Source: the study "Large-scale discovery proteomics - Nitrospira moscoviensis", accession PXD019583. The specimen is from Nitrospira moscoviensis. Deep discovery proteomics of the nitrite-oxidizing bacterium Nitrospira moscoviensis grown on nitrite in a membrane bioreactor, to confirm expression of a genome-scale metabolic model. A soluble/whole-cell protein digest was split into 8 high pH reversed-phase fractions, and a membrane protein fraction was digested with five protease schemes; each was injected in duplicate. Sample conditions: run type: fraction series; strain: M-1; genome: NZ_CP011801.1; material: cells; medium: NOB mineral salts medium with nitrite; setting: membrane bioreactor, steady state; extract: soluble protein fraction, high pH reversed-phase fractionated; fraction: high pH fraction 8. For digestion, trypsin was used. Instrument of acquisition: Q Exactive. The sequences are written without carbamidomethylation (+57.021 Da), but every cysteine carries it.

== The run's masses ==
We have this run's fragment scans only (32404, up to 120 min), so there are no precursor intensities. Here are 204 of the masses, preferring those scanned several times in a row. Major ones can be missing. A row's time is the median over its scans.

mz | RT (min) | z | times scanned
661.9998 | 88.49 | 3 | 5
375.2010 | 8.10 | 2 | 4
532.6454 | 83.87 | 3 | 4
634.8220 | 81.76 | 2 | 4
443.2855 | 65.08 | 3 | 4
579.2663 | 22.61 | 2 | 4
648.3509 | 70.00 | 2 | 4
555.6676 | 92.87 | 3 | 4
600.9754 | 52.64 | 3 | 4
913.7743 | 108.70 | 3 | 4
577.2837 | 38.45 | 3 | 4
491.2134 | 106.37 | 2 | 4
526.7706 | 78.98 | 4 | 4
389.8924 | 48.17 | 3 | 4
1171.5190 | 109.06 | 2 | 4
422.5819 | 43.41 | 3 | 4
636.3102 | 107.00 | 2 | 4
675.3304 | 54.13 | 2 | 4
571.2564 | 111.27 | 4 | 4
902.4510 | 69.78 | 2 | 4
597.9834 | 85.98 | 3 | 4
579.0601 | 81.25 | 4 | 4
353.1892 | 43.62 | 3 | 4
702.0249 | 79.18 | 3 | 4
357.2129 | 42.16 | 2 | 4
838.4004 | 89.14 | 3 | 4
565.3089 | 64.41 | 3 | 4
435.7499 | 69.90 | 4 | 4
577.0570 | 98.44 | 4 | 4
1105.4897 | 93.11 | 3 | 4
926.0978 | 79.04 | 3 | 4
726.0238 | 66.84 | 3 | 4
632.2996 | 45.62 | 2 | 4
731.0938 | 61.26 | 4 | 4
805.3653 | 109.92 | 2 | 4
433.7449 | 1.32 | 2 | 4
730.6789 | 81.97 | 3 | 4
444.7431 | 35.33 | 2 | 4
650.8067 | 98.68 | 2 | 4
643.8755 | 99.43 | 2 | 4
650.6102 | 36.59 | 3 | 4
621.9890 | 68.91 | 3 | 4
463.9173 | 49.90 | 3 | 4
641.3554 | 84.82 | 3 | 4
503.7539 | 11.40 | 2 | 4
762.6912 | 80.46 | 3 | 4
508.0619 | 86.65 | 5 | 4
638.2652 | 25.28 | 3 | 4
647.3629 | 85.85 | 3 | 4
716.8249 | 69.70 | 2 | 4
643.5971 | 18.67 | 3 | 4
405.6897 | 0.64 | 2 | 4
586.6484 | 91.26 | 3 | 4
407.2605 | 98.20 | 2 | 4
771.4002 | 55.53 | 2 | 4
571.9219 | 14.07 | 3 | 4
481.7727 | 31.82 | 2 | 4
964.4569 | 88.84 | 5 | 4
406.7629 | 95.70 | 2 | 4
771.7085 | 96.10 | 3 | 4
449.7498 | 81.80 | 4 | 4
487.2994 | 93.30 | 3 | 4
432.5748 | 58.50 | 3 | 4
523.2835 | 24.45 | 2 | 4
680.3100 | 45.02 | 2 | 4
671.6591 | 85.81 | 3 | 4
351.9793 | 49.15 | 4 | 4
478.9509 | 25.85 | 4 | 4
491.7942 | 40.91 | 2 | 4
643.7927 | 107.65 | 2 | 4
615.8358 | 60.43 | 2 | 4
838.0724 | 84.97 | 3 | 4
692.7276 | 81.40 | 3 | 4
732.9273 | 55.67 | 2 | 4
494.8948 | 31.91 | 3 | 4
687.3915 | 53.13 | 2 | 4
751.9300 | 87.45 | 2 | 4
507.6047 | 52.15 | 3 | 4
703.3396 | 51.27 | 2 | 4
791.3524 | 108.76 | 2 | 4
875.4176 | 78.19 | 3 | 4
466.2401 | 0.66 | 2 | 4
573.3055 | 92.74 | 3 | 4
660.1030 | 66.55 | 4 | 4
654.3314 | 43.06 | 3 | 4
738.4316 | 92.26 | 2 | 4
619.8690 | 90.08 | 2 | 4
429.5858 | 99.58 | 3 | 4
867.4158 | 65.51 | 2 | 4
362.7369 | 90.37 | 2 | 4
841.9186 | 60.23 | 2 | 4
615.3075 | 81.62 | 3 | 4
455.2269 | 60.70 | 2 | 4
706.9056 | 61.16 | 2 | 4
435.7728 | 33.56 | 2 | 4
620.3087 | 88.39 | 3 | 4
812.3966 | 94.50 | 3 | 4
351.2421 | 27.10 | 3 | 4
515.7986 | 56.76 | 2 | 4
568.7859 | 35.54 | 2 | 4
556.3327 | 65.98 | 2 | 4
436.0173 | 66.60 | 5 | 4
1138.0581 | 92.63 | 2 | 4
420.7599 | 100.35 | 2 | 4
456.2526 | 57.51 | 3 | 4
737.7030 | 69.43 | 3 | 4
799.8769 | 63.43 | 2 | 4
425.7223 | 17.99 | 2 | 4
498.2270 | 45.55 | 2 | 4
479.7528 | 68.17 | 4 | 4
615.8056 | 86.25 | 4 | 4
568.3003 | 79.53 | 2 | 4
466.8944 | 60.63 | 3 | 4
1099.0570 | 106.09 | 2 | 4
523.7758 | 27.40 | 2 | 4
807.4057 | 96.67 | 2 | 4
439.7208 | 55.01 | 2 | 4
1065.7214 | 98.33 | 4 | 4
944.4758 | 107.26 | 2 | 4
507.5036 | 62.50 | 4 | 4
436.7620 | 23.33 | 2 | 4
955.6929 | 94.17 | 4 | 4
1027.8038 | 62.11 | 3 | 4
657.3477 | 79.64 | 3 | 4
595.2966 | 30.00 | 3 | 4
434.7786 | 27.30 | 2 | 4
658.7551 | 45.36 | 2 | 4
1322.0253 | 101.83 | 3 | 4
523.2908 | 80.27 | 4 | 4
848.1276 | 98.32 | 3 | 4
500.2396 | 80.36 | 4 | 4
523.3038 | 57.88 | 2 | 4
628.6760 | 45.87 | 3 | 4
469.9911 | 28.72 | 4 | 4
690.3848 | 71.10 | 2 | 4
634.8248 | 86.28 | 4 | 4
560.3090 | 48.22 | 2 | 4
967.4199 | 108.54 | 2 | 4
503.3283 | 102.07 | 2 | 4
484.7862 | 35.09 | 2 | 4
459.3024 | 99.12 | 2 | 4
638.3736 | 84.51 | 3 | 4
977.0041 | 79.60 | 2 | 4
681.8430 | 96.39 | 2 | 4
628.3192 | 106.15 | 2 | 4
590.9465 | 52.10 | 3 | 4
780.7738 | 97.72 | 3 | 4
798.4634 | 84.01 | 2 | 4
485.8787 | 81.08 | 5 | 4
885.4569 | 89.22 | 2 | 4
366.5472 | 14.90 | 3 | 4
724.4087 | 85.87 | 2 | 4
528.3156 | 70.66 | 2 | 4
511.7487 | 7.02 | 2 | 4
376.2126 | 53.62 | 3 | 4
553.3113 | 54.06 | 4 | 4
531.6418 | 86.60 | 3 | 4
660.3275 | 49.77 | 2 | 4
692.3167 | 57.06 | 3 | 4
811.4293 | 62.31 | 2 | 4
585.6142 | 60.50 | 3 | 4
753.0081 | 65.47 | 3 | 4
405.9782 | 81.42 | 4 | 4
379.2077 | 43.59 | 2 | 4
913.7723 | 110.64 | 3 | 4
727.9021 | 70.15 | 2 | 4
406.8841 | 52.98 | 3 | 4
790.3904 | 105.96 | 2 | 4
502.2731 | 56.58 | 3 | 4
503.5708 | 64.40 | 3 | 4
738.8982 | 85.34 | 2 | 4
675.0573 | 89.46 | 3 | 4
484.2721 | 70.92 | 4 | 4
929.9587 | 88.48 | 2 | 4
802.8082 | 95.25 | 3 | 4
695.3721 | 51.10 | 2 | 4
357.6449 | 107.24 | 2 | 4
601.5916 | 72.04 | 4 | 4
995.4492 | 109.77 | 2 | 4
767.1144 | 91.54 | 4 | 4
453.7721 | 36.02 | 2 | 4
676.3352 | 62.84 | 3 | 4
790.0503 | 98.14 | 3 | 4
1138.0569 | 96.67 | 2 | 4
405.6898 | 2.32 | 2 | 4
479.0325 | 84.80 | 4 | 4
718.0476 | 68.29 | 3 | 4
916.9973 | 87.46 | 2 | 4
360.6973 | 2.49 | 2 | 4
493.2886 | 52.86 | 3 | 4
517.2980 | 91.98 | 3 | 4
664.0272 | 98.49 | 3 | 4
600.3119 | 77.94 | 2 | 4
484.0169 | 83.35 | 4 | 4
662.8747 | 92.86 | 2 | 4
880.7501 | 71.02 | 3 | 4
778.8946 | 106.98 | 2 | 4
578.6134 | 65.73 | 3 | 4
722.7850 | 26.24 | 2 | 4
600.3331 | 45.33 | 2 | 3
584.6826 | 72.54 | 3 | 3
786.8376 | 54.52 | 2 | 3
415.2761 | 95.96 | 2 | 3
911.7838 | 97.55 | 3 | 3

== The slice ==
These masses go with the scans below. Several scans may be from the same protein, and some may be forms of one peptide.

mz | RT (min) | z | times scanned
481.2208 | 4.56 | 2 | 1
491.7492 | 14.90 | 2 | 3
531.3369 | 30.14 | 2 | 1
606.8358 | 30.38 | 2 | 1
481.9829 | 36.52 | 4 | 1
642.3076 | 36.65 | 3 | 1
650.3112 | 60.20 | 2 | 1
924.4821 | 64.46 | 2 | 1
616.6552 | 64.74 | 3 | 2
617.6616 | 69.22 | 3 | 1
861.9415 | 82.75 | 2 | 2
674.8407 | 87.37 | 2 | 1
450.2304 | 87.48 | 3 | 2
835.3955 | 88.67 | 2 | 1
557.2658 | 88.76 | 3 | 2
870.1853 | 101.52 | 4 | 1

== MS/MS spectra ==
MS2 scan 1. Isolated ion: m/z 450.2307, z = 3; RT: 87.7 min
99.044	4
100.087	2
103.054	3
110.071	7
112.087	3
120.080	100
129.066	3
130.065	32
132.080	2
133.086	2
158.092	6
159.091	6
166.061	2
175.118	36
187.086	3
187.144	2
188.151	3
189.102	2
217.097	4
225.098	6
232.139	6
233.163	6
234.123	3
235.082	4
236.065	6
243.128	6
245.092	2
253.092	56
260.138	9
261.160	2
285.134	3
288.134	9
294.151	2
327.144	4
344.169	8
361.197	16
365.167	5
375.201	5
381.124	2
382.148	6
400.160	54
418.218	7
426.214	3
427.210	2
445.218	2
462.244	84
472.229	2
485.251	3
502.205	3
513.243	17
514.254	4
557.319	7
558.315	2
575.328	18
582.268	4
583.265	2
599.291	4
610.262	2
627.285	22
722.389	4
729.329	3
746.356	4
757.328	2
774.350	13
Likeliest peptide: DHFLNFLTWR (prob. 99%)
Source protein: Uncharacterized protein (NITMOv2_0925, A0A0K2G915)
Ion assignments: 175.118 y1 | 361.197 y2 | 462.244 y3 | 575.328 y4 | 722.389 y5 | 253.092 b2 | 400.160 b3 | 513.243 b4 | 627.285 b5 | 774.350 b6 | 158.092 y1-NH3 | 344.169 y2-NH3 | 445.218 y3-NH3 | 557.319 y4-H2O | 235.082 b2-H2O | 382.148 b3-H2O | 610.262 b5-NH3 | 757.328 b6-NH3 | 225.098 a2 | 485.251 a4 | 599.291 a5 | 746.356 a6 | 233.163 internal FL-CO | 260.138 internal TW-CO | 261.160 internal FL | 285.134 internal HF | 288.134 internal TW | 375.201 internal FLN | 110.071 immonium H | 112.087 immonium R-NH3 | 120.080 immonium F | 159.091 immonium W

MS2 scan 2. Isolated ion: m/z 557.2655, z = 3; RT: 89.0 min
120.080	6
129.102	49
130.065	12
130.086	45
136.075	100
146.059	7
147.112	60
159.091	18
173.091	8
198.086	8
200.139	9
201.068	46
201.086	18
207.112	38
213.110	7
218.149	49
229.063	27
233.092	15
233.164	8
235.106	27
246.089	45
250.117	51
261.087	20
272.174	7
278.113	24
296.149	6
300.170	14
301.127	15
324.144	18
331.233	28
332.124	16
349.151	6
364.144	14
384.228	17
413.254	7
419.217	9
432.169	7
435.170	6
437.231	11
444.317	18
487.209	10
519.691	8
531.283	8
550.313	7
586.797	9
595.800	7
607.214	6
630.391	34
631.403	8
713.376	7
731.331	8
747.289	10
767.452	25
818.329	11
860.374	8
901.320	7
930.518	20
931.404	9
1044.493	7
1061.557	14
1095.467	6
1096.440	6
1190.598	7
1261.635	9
Likeliest peptide: MNYAEMYHWLLAK (prob. 99%)
Source protein: Glucose-1-phosphate adenylyltransferase (glgC1, A0A0K2GD78)
Ion assignments: 147.112 y1 | 218.149 y2 | 331.233 y3 | 444.317 y4 | 630.391 y5 | 767.452 y6 | 384.228 y6++ | 930.518 y7 | 1061.557 y8 | 531.283 y8++ | 1190.598 y9 | 595.800 y9++ | 1261.635 y10 | 246.089 b2 | 129.102 y1-H2O | 130.086 y1-NH3 | 200.139 y2-H2O | 586.797 y9-H2O++ | 229.063 b2-NH3 | 173.091 internal AE-CO | 201.086 internal AE | 207.112 internal YA-CO | 235.106 internal YA | 250.117 internal NY-CO | 261.087 internal EM | 272.174 internal WL-CO | 278.113 internal NY | 296.149 internal HW-CO | 300.170 internal WL | 301.127 internal YH | 324.144 internal HW | 332.124 internal AEM | 349.151 internal NYA | 413.254 internal WLL | 432.169 internal MYH | 437.231 internal HWL | 487.209 internal YHW | 550.313 internal HWLL | 136.075 immonium Y | 159.091 immonium W

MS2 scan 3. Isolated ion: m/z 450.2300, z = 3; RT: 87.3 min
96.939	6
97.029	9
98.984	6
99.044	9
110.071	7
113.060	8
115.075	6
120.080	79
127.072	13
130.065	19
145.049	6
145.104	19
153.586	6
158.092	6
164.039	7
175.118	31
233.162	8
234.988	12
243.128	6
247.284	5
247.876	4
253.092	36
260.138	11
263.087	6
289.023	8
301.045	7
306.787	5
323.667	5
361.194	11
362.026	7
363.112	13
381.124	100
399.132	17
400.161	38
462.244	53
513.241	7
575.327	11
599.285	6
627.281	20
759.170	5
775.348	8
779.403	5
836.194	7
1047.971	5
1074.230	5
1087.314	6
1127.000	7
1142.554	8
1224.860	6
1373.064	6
Same precursor as scan 1 and at about the same time. Recurring here: that scan's b2, b3, b4, b5, y1, y2, y3 and y4.
Likeliest peptide: DHFLNFLTWR (prob. 99%)
Source protein: Uncharacterized protein (NITMOv2_0925, A0A0K2G915)
Ion assignments: 175.118 y1 | 361.194 y2 | 462.244 y3 | 575.327 y4 | 253.092 b2 | 400.161 b3 | 513.241 b4 | 627.281 b5 | 158.092 y1-NH3 | 110.071 immonium H | 120.080 immonium F

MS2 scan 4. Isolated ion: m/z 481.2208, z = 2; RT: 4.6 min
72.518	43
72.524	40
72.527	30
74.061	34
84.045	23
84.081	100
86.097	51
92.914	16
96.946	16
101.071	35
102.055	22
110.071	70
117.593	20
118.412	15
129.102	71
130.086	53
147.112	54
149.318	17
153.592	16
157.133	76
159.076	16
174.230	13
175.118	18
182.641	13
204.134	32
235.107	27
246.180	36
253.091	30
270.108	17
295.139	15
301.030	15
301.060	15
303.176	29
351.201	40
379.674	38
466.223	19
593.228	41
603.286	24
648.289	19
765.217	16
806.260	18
Likeliest peptide: EGTAHDFGK (prob. 99%)
Source protein: Glucose-1-phosphate adenylyltransferase (glgC1, A0A0K2GD78)
Ion assignments: 147.112 y1 | 204.134 y2 | 351.201 y3 | 603.286 y5 | 129.102 y1-H2O | 130.086 y1-NH3 | 379.674 y7-NH3++ | 270.108 b3-H2O | 593.228 b6-H2O | 102.055 a1 | 159.076 a2 | 74.061 immonium T | 84.045 immonium E-H2O | 84.081 immonium K-NH3 | 110.071 immonium H

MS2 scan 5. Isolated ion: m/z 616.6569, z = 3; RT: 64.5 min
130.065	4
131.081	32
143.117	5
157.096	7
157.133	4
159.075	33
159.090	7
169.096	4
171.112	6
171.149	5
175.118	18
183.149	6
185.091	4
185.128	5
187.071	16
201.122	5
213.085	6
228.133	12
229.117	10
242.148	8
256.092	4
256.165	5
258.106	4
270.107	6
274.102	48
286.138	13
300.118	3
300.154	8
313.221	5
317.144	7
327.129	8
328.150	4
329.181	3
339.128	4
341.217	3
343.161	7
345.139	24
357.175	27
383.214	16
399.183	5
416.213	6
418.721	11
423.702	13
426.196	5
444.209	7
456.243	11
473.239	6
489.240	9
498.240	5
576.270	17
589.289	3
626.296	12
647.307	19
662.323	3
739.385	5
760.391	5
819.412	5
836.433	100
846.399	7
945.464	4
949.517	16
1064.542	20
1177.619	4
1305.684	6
Likeliest peptide: SADAVVGAIDIPIQDAHR (prob. 99%)
Source protein: Glucose-1-phosphate adenylyltransferase (glgC1, A0A0K2GD78)
Ion assignments: 175.118 y1 | 383.214 y3 | 498.240 y4 | 626.296 y5 | 739.385 y6 | 836.433 y7 | 418.721 y7++ | 949.517 y8 | 1064.542 y9 | 1177.619 y10 | 1305.684 y12 | 159.075 b2 | 274.102 b3 | 345.139 b4 | 444.209 b5 | 819.412 y7-NH3 | 256.092 b3-H2O | 327.129 b4-H2O | 426.196 b5-H2O | 131.081 a2 | 317.144 a4 | 416.213 a5 | 143.117 internal AV-CO | 157.096 internal VG | 157.133 internal AI-CO | 171.112 internal AV | 185.128 internal AI | 187.071 internal AD | 201.122 internal ID-CO | 228.133 internal VGA | 229.117 internal ID | 242.148 internal IQ | 256.165 internal VVG | 258.106 internal ADA | 286.138 internal DAV | 300.154 internal AID | 341.217 internal VGAI | 357.175 internal IQD | 662.323 internal PIQDAH

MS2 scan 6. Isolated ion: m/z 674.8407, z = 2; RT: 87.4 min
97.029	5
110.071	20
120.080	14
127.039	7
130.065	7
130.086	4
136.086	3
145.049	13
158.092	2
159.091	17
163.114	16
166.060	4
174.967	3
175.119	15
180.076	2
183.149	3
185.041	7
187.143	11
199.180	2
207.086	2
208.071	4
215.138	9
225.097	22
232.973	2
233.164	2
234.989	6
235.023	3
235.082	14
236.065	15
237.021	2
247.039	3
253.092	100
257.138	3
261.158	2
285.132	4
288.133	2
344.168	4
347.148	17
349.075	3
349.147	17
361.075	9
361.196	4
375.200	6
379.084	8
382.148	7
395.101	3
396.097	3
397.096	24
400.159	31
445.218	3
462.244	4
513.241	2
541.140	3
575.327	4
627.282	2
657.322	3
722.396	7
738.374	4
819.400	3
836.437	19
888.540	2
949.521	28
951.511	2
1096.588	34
The same neutral mass as scan 3, at another charge and at about the same time. Shared peaks include scan 3's b2, b3, b4, b5, y1, y2, y3 and y4.
Likeliest peptide: DHFLNFLTWR (prob. 99%)
Source protein: Uncharacterized protein (NITMOv2_0925, A0A0K2G915)
Ion assignments: 175.119 y1 | 361.196 y2 | 462.244 y3 | 575.327 y4 | 722.396 y5 | 836.437 y6 | 949.521 y7 | 1096.588 y8 | 253.092 b2 | 400.159 b3 | 513.241 b4 | 627.282 b5 | 158.092 y1-NH3 | 344.168 y2-NH3 | 445.218 y3-NH3 | 235.082 b2-H2O | 382.148 b3-H2O | 225.097 a2 | 187.143 internal LT-CO | 215.138 internal LT | 233.164 internal FL-CO | 257.138 internal HF-CO | 261.158 internal FL | 285.132 internal HF | 288.133 internal TW | 375.200 internal FLN | 110.071 immonium H | 120.080 immonium F | 159.091 immonium W

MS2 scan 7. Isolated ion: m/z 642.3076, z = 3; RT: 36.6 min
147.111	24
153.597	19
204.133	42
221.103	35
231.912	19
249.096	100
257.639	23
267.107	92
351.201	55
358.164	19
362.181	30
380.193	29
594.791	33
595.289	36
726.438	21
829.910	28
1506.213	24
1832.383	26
Relative to scan 4, this peptide measures about 963.47 Da heavier. Shared peaks include that scan's y1, y2 and y3.
Likeliest peptide: EHLIEDAREGTAHDFGK (prob. 90%)
Source protein: Glucose-1-phosphate adenylyltransferase (glgC1, A0A0K2GD78)
Ion assignments: 147.111 y1 | 204.133 y2 | 351.201 y3 | 594.791 y11++ | 829.910 y15++ | 267.107 b2 | 380.193 b3 | 249.096 b2-H2O | 362.181 b3-H2O | 595.289 y11++ 13C

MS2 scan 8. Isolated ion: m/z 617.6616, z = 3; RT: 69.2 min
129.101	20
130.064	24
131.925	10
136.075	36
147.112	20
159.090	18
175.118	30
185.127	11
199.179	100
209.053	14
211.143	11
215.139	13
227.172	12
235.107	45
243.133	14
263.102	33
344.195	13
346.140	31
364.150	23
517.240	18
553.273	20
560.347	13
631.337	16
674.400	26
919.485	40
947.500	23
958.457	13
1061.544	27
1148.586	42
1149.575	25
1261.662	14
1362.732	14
Likeliest peptide: IIDFTLSNCLNSGLRK (prob. 99%)
Source protein: Glucose-1-phosphate adenylyltransferase (glgC1, A0A0K2GD78)
Ion assignments: 147.112 y1 | 560.347 y5 | 674.400 y6 | 947.500 y8 | 1061.544 y9 | 1148.586 y10 | 1261.662 y11 | 631.337 y11++ | 1362.732 y12 | 227.172 b2 | 129.101 y1-H2O | 199.179 a2 | 346.140 internal DFT-H2O | 364.150 internal DFT

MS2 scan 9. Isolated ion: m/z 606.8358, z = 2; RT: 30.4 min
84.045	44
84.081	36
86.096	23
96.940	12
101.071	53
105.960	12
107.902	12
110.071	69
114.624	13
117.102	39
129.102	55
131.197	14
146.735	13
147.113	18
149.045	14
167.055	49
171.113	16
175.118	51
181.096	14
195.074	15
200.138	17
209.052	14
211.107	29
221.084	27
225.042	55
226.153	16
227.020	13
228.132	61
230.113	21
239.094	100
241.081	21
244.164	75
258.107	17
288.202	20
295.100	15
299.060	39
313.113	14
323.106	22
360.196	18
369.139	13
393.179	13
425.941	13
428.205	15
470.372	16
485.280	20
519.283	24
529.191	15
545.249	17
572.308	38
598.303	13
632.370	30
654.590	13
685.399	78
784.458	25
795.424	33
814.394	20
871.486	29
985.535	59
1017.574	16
Likeliest peptide: VQNSVLSPNVR (prob. 99%)
Source protein: Glucose-1-phosphate adenylyltransferase (glgC1, A0A0K2GD78)
Ion assignments: 175.118 y1 | 485.280 y4 | 572.308 y5 | 685.399 y6 | 784.458 y7 | 871.486 y8 | 985.535 y9 | 228.132 b2 | 211.107 b2-NH3 | 200.138 a2 | 84.045 immonium Q-NH3 | 86.096 immonium L/I | 101.071 immonium Q

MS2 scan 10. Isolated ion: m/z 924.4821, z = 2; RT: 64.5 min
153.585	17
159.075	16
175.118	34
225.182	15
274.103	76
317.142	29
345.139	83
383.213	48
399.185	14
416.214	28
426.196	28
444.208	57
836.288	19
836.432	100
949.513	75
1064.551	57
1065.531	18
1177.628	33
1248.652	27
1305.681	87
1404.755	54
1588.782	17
The same neutral mass as scan 5, at another charge and at about the same time. The peaks in common include that scan's b5, y1, y3, y7, y8, y9, y10 and y12.
Likeliest peptide: SADAVVGAIDIPIQDAHR (prob. 99%)
Source protein: Glucose-1-phosphate adenylyltransferase (glgC1, A0A0K2GD78)
Ion assignments: 175.118 y1 | 383.213 y3 | 836.432 y7 | 949.513 y8 | 1064.551 y9 | 1177.628 y10 | 1248.652 y11 | 1305.681 y12 | 1404.755 y13 | 159.075 b2 | 274.103 b3 | 345.139 b4 | 444.208 b5 | 426.196 b5-H2O | 317.142 a4 | 416.214 a5

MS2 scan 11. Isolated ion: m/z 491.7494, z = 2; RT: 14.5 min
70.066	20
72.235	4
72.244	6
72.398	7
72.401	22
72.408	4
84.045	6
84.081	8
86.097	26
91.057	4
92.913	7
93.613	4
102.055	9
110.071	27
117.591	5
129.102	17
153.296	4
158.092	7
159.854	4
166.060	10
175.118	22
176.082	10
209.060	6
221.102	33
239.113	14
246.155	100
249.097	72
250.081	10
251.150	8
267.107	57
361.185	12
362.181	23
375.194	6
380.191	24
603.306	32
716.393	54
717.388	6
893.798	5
Likeliest peptide: EHLIEDAR (prob. 99%)
Source protein: Glucose-1-phosphate adenylyltransferase (glgC1, A0A0K2GD78)
Ion assignments: 175.118 y1 | 246.155 y2 | 361.185 y3 | 603.306 y5 | 716.393 y6 | 267.107 b2 | 380.191 b3 | 158.092 y1-NH3 | 249.097 b2-H2O | 362.181 b3-H2O | 102.055 a1 | 239.113 a2 | 251.150 internal HL | 84.045 immonium E-H2O | 86.097 immonium L/I | 110.071 immonium H

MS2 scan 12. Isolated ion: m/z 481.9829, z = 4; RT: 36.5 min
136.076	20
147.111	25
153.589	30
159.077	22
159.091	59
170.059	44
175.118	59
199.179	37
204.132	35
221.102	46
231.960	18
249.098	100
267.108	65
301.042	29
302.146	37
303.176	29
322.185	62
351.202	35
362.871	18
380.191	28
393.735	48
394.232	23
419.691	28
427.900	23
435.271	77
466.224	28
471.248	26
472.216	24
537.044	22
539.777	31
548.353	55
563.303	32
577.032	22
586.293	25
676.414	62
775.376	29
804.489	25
The same neutral mass as scan 7, in a different charge state and at about the same time. Shared peaks include scan 7's b2, b3, y1, y2 and y3.
Likeliest peptide: EHLIEDAREGTAHDFGK (prob. 99%)
Source protein: Glucose-1-phosphate adenylyltransferase (glgC1, A0A0K2GD78)
Ion assignments: 147.111 y1 | 204.132 y2 | 351.202 y3 | 466.224 y4 | 302.146 y5++ | 775.376 y7 | 267.108 b2 | 380.191 b3 | 472.216 y9-H2O++ | 249.098 b2-H2O

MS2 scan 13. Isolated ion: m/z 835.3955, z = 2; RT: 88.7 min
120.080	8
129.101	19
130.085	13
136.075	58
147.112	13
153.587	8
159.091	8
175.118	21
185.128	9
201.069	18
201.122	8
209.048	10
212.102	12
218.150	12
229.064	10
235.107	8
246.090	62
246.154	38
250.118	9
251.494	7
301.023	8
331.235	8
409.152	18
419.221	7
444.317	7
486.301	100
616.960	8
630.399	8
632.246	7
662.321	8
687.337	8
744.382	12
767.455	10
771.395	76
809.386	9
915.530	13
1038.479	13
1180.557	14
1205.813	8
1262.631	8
Same neutral mass as scan 2, at another charge and at about the same time. Shared peaks include that scan's b2, y1, y2, y3, y4, y5 and y6.
Likeliest peptide: MNYAEMYHWLLAK (prob. 99%)
Source protein: Glucose-1-phosphate adenylyltransferase (glgC1, A0A0K2GD78)
Ion assignments: 147.112 y1 | 218.150 y2 | 331.235 y3 | 444.317 y4 | 630.399 y5 | 767.455 y6 | 246.090 b2 | 409.152 b3 | 129.101 y1-H2O | 130.085 y1-NH3 | 201.122 y2-NH3 | 229.064 b2-NH3 | 136.075 immonium Y | 159.091 immonium W

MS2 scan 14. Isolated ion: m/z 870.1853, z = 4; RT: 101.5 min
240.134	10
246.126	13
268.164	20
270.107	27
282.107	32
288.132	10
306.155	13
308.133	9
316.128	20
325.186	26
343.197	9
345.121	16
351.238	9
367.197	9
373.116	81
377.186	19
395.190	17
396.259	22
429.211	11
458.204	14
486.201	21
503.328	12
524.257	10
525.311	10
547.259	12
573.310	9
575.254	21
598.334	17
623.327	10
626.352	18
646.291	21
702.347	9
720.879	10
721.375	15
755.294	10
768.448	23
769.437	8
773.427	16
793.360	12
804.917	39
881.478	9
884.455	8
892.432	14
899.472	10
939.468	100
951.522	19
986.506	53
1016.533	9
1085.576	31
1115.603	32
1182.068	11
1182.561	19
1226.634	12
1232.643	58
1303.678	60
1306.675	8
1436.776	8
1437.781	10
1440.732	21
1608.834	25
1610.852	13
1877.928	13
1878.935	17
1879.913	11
Likeliest peptide: ITQFTEKPAVPDCIPGDPAHAFVSMGIYLFR (prob. 90%)
Source protein: Glucose-1-phosphate adenylyltransferase (glgC1, A0A0K2GD78)
Ion assignments: 598.334 y4 | 768.448 y6 | 899.472 y7 | 986.506 y8 | 1085.576 y9 | 1232.643 y10 | 1303.678 y11 | 1440.732 y12 | 720.879 y12++ | 1608.834 y14 | 804.917 y14++ | 1877.928 y17 | 939.468 y17++ | 1182.068 y21++ | 343.197 b3 | 1016.533 b9 | 1115.603 b10 | 325.186 b3-H2O | 573.310 b5-H2O | 702.347 b6-H2O | 268.164 internal PAV | 270.107 internal PGD | 306.155 internal PAH | 373.116 internal PDC | 396.259 internal KPAV | 486.201 internal PDCI | 524.257 internal PAHAF | 575.254 internal PGDPAH | 623.327 internal PAHAFV | 721.375 y12++ 13C | 1182.561 y21++ 13C | 1878.935 y17 13C

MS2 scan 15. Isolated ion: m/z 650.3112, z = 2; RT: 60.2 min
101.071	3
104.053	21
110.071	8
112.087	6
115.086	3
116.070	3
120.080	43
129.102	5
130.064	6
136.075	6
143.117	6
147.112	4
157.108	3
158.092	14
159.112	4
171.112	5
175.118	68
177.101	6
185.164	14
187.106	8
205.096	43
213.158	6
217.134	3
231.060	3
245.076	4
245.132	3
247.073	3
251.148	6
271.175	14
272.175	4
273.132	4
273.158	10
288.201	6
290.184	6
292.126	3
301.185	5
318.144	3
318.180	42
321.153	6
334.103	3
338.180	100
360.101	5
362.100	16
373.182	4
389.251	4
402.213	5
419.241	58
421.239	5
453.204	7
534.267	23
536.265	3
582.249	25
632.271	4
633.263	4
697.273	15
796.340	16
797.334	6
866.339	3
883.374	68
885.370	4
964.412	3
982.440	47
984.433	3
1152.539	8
Likeliest peptide: FGIVSVDEDYR (prob. 99%)
Source protein: Glucose-1-phosphate adenylyltransferase (glgC1, A0A0K2GD78)
Ion assignments: 175.118 y1 | 338.180 y2 | 453.204 y3 | 582.249 y4 | 697.273 y5 | 796.340 y6 | 883.374 y7 | 982.440 y8 | 1152.539 y10 | 205.096 b2 | 318.180 b3 | 157.108 y1-H2O | 158.092 y1-NH3 | 321.153 y2-NH3 | 866.339 y7-NH3 | 177.101 a2 | 290.184 a3 | 143.117 internal GI-CO | 159.112 internal VS-CO | 171.112 internal GI | 185.164 internal IV-CO | 187.106 internal VS | 213.158 internal IV | 245.076 internal DE | 360.101 internal DED | 112.087 immonium R-NH3 | 120.080 immonium F | 136.075 immonium Y

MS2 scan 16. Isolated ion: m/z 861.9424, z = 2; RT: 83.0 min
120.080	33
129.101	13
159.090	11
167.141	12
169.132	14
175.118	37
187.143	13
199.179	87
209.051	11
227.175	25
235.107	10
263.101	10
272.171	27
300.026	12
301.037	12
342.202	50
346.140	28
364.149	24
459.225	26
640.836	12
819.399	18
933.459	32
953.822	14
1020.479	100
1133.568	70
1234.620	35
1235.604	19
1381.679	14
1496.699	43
Against scan 8, the neutral mass is about 128.09 Da lighter. Recurring here: that scan's b2. Shifted by that mass: scan 8's y8 to 819.399 (y7 here), y9 to 933.459 (y8 here), y10 to 1020.479 (y9 here), y11 to 1133.568 (y10 here), y12 to 1234.620 (y11 here).
Likeliest peptide: IIDFTLSNCLNSGLR (prob. 99%)
Source protein: Glucose-1-phosphate adenylyltransferase (glgC1, A0A0K2GD78)
Ion assignments: 175.118 y1 | 819.399 y7 | 933.459 y8 | 1020.479 y9 | 1133.568 y10 | 1234.620 y11 | 1381.679 y12 | 1496.699 y13 | 227.175 b2 | 342.202 b3 | 199.179 a2 | 235.107 internal DF-CO | 263.101 internal DF | 346.140 internal DFT-H2O | 364.149 internal DFT | 120.080 immonium F

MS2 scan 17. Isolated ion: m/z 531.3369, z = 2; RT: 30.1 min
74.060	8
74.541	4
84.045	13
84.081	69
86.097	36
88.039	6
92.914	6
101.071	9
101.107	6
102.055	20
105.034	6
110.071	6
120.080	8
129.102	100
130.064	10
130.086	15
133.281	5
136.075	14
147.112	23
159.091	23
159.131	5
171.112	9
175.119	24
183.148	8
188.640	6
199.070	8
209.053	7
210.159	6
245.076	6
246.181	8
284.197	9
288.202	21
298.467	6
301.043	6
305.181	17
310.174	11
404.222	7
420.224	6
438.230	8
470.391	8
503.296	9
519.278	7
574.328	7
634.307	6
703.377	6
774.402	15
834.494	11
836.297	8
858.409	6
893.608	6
Likeliest peptide: KVAVLIQYK (prob. 99%)
Source protein: Glucose-1-phosphate adenylyltransferase (glgC1, A0A0K2GD78)
Ion assignments: 147.112 y1 | 310.174 y2 | 438.230 y3 | 834.494 y7 | 129.102 y1-H2O | 130.086 y1-NH3 | 420.224 y3-H2O | 210.159 b2-H2O | 101.107 a1 | 84.045 immonium Q-NH3 | 84.081 immonium K-NH3 | 86.097 immonium L/I | 101.071 immonium Q | 136.075 immonium Y

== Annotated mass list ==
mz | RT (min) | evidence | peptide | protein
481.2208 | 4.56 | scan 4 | EGTAHDFGK | glgC1
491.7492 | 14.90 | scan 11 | EHLIEDAR | glgC1
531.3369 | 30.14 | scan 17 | KVAVLIQYK | glgC1
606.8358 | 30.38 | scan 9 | VQNSVLSPNVR | glgC1
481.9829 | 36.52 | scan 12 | EHLIEDAREGTAHDFGK | glgC1
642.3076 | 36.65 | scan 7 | EHLIEDAREGTAHDFGK | glgC1
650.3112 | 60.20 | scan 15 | FGIVSVDEDYR | glgC1
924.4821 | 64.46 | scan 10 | SADAVVGAIDIPIQDAHR | glgC1
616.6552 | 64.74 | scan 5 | SADAVVGAIDIPIQDAHR | glgC1
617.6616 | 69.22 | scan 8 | IIDFTLSNCLNSGLRK | glgC1
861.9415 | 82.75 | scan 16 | IIDFTLSNCLNSGLR | glgC1
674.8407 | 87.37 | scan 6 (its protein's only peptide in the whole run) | DHFLNFLTWR | Uncharacterized protein (A0A0K2G915) (rests on one peptide)
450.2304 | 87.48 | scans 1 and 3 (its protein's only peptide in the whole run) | DHFLNFLTWR | Uncharacterized protein (A0A0K2G915) (rests on one peptide)
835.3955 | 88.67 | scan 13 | MNYAEMYHWLLAK | glgC1
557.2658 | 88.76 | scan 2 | MNYAEMYHWLLAK | glgC1
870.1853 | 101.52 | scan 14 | ITQFTEKPAVPDCIPGDPAHAFVSMGIYLFR | glgC1

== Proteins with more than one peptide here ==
- Scans 2, 4, 5, 7, 8, 9, 10, 11, 12, 13, 14, 15, 16 and 17: 11 peptides of Glucose-1-phosphate adenylyltransferase (glgC1, A0A0K2GD78). These scans cover residues 37-60, 130-202, 208-224 and 326-336 of its 412 residues.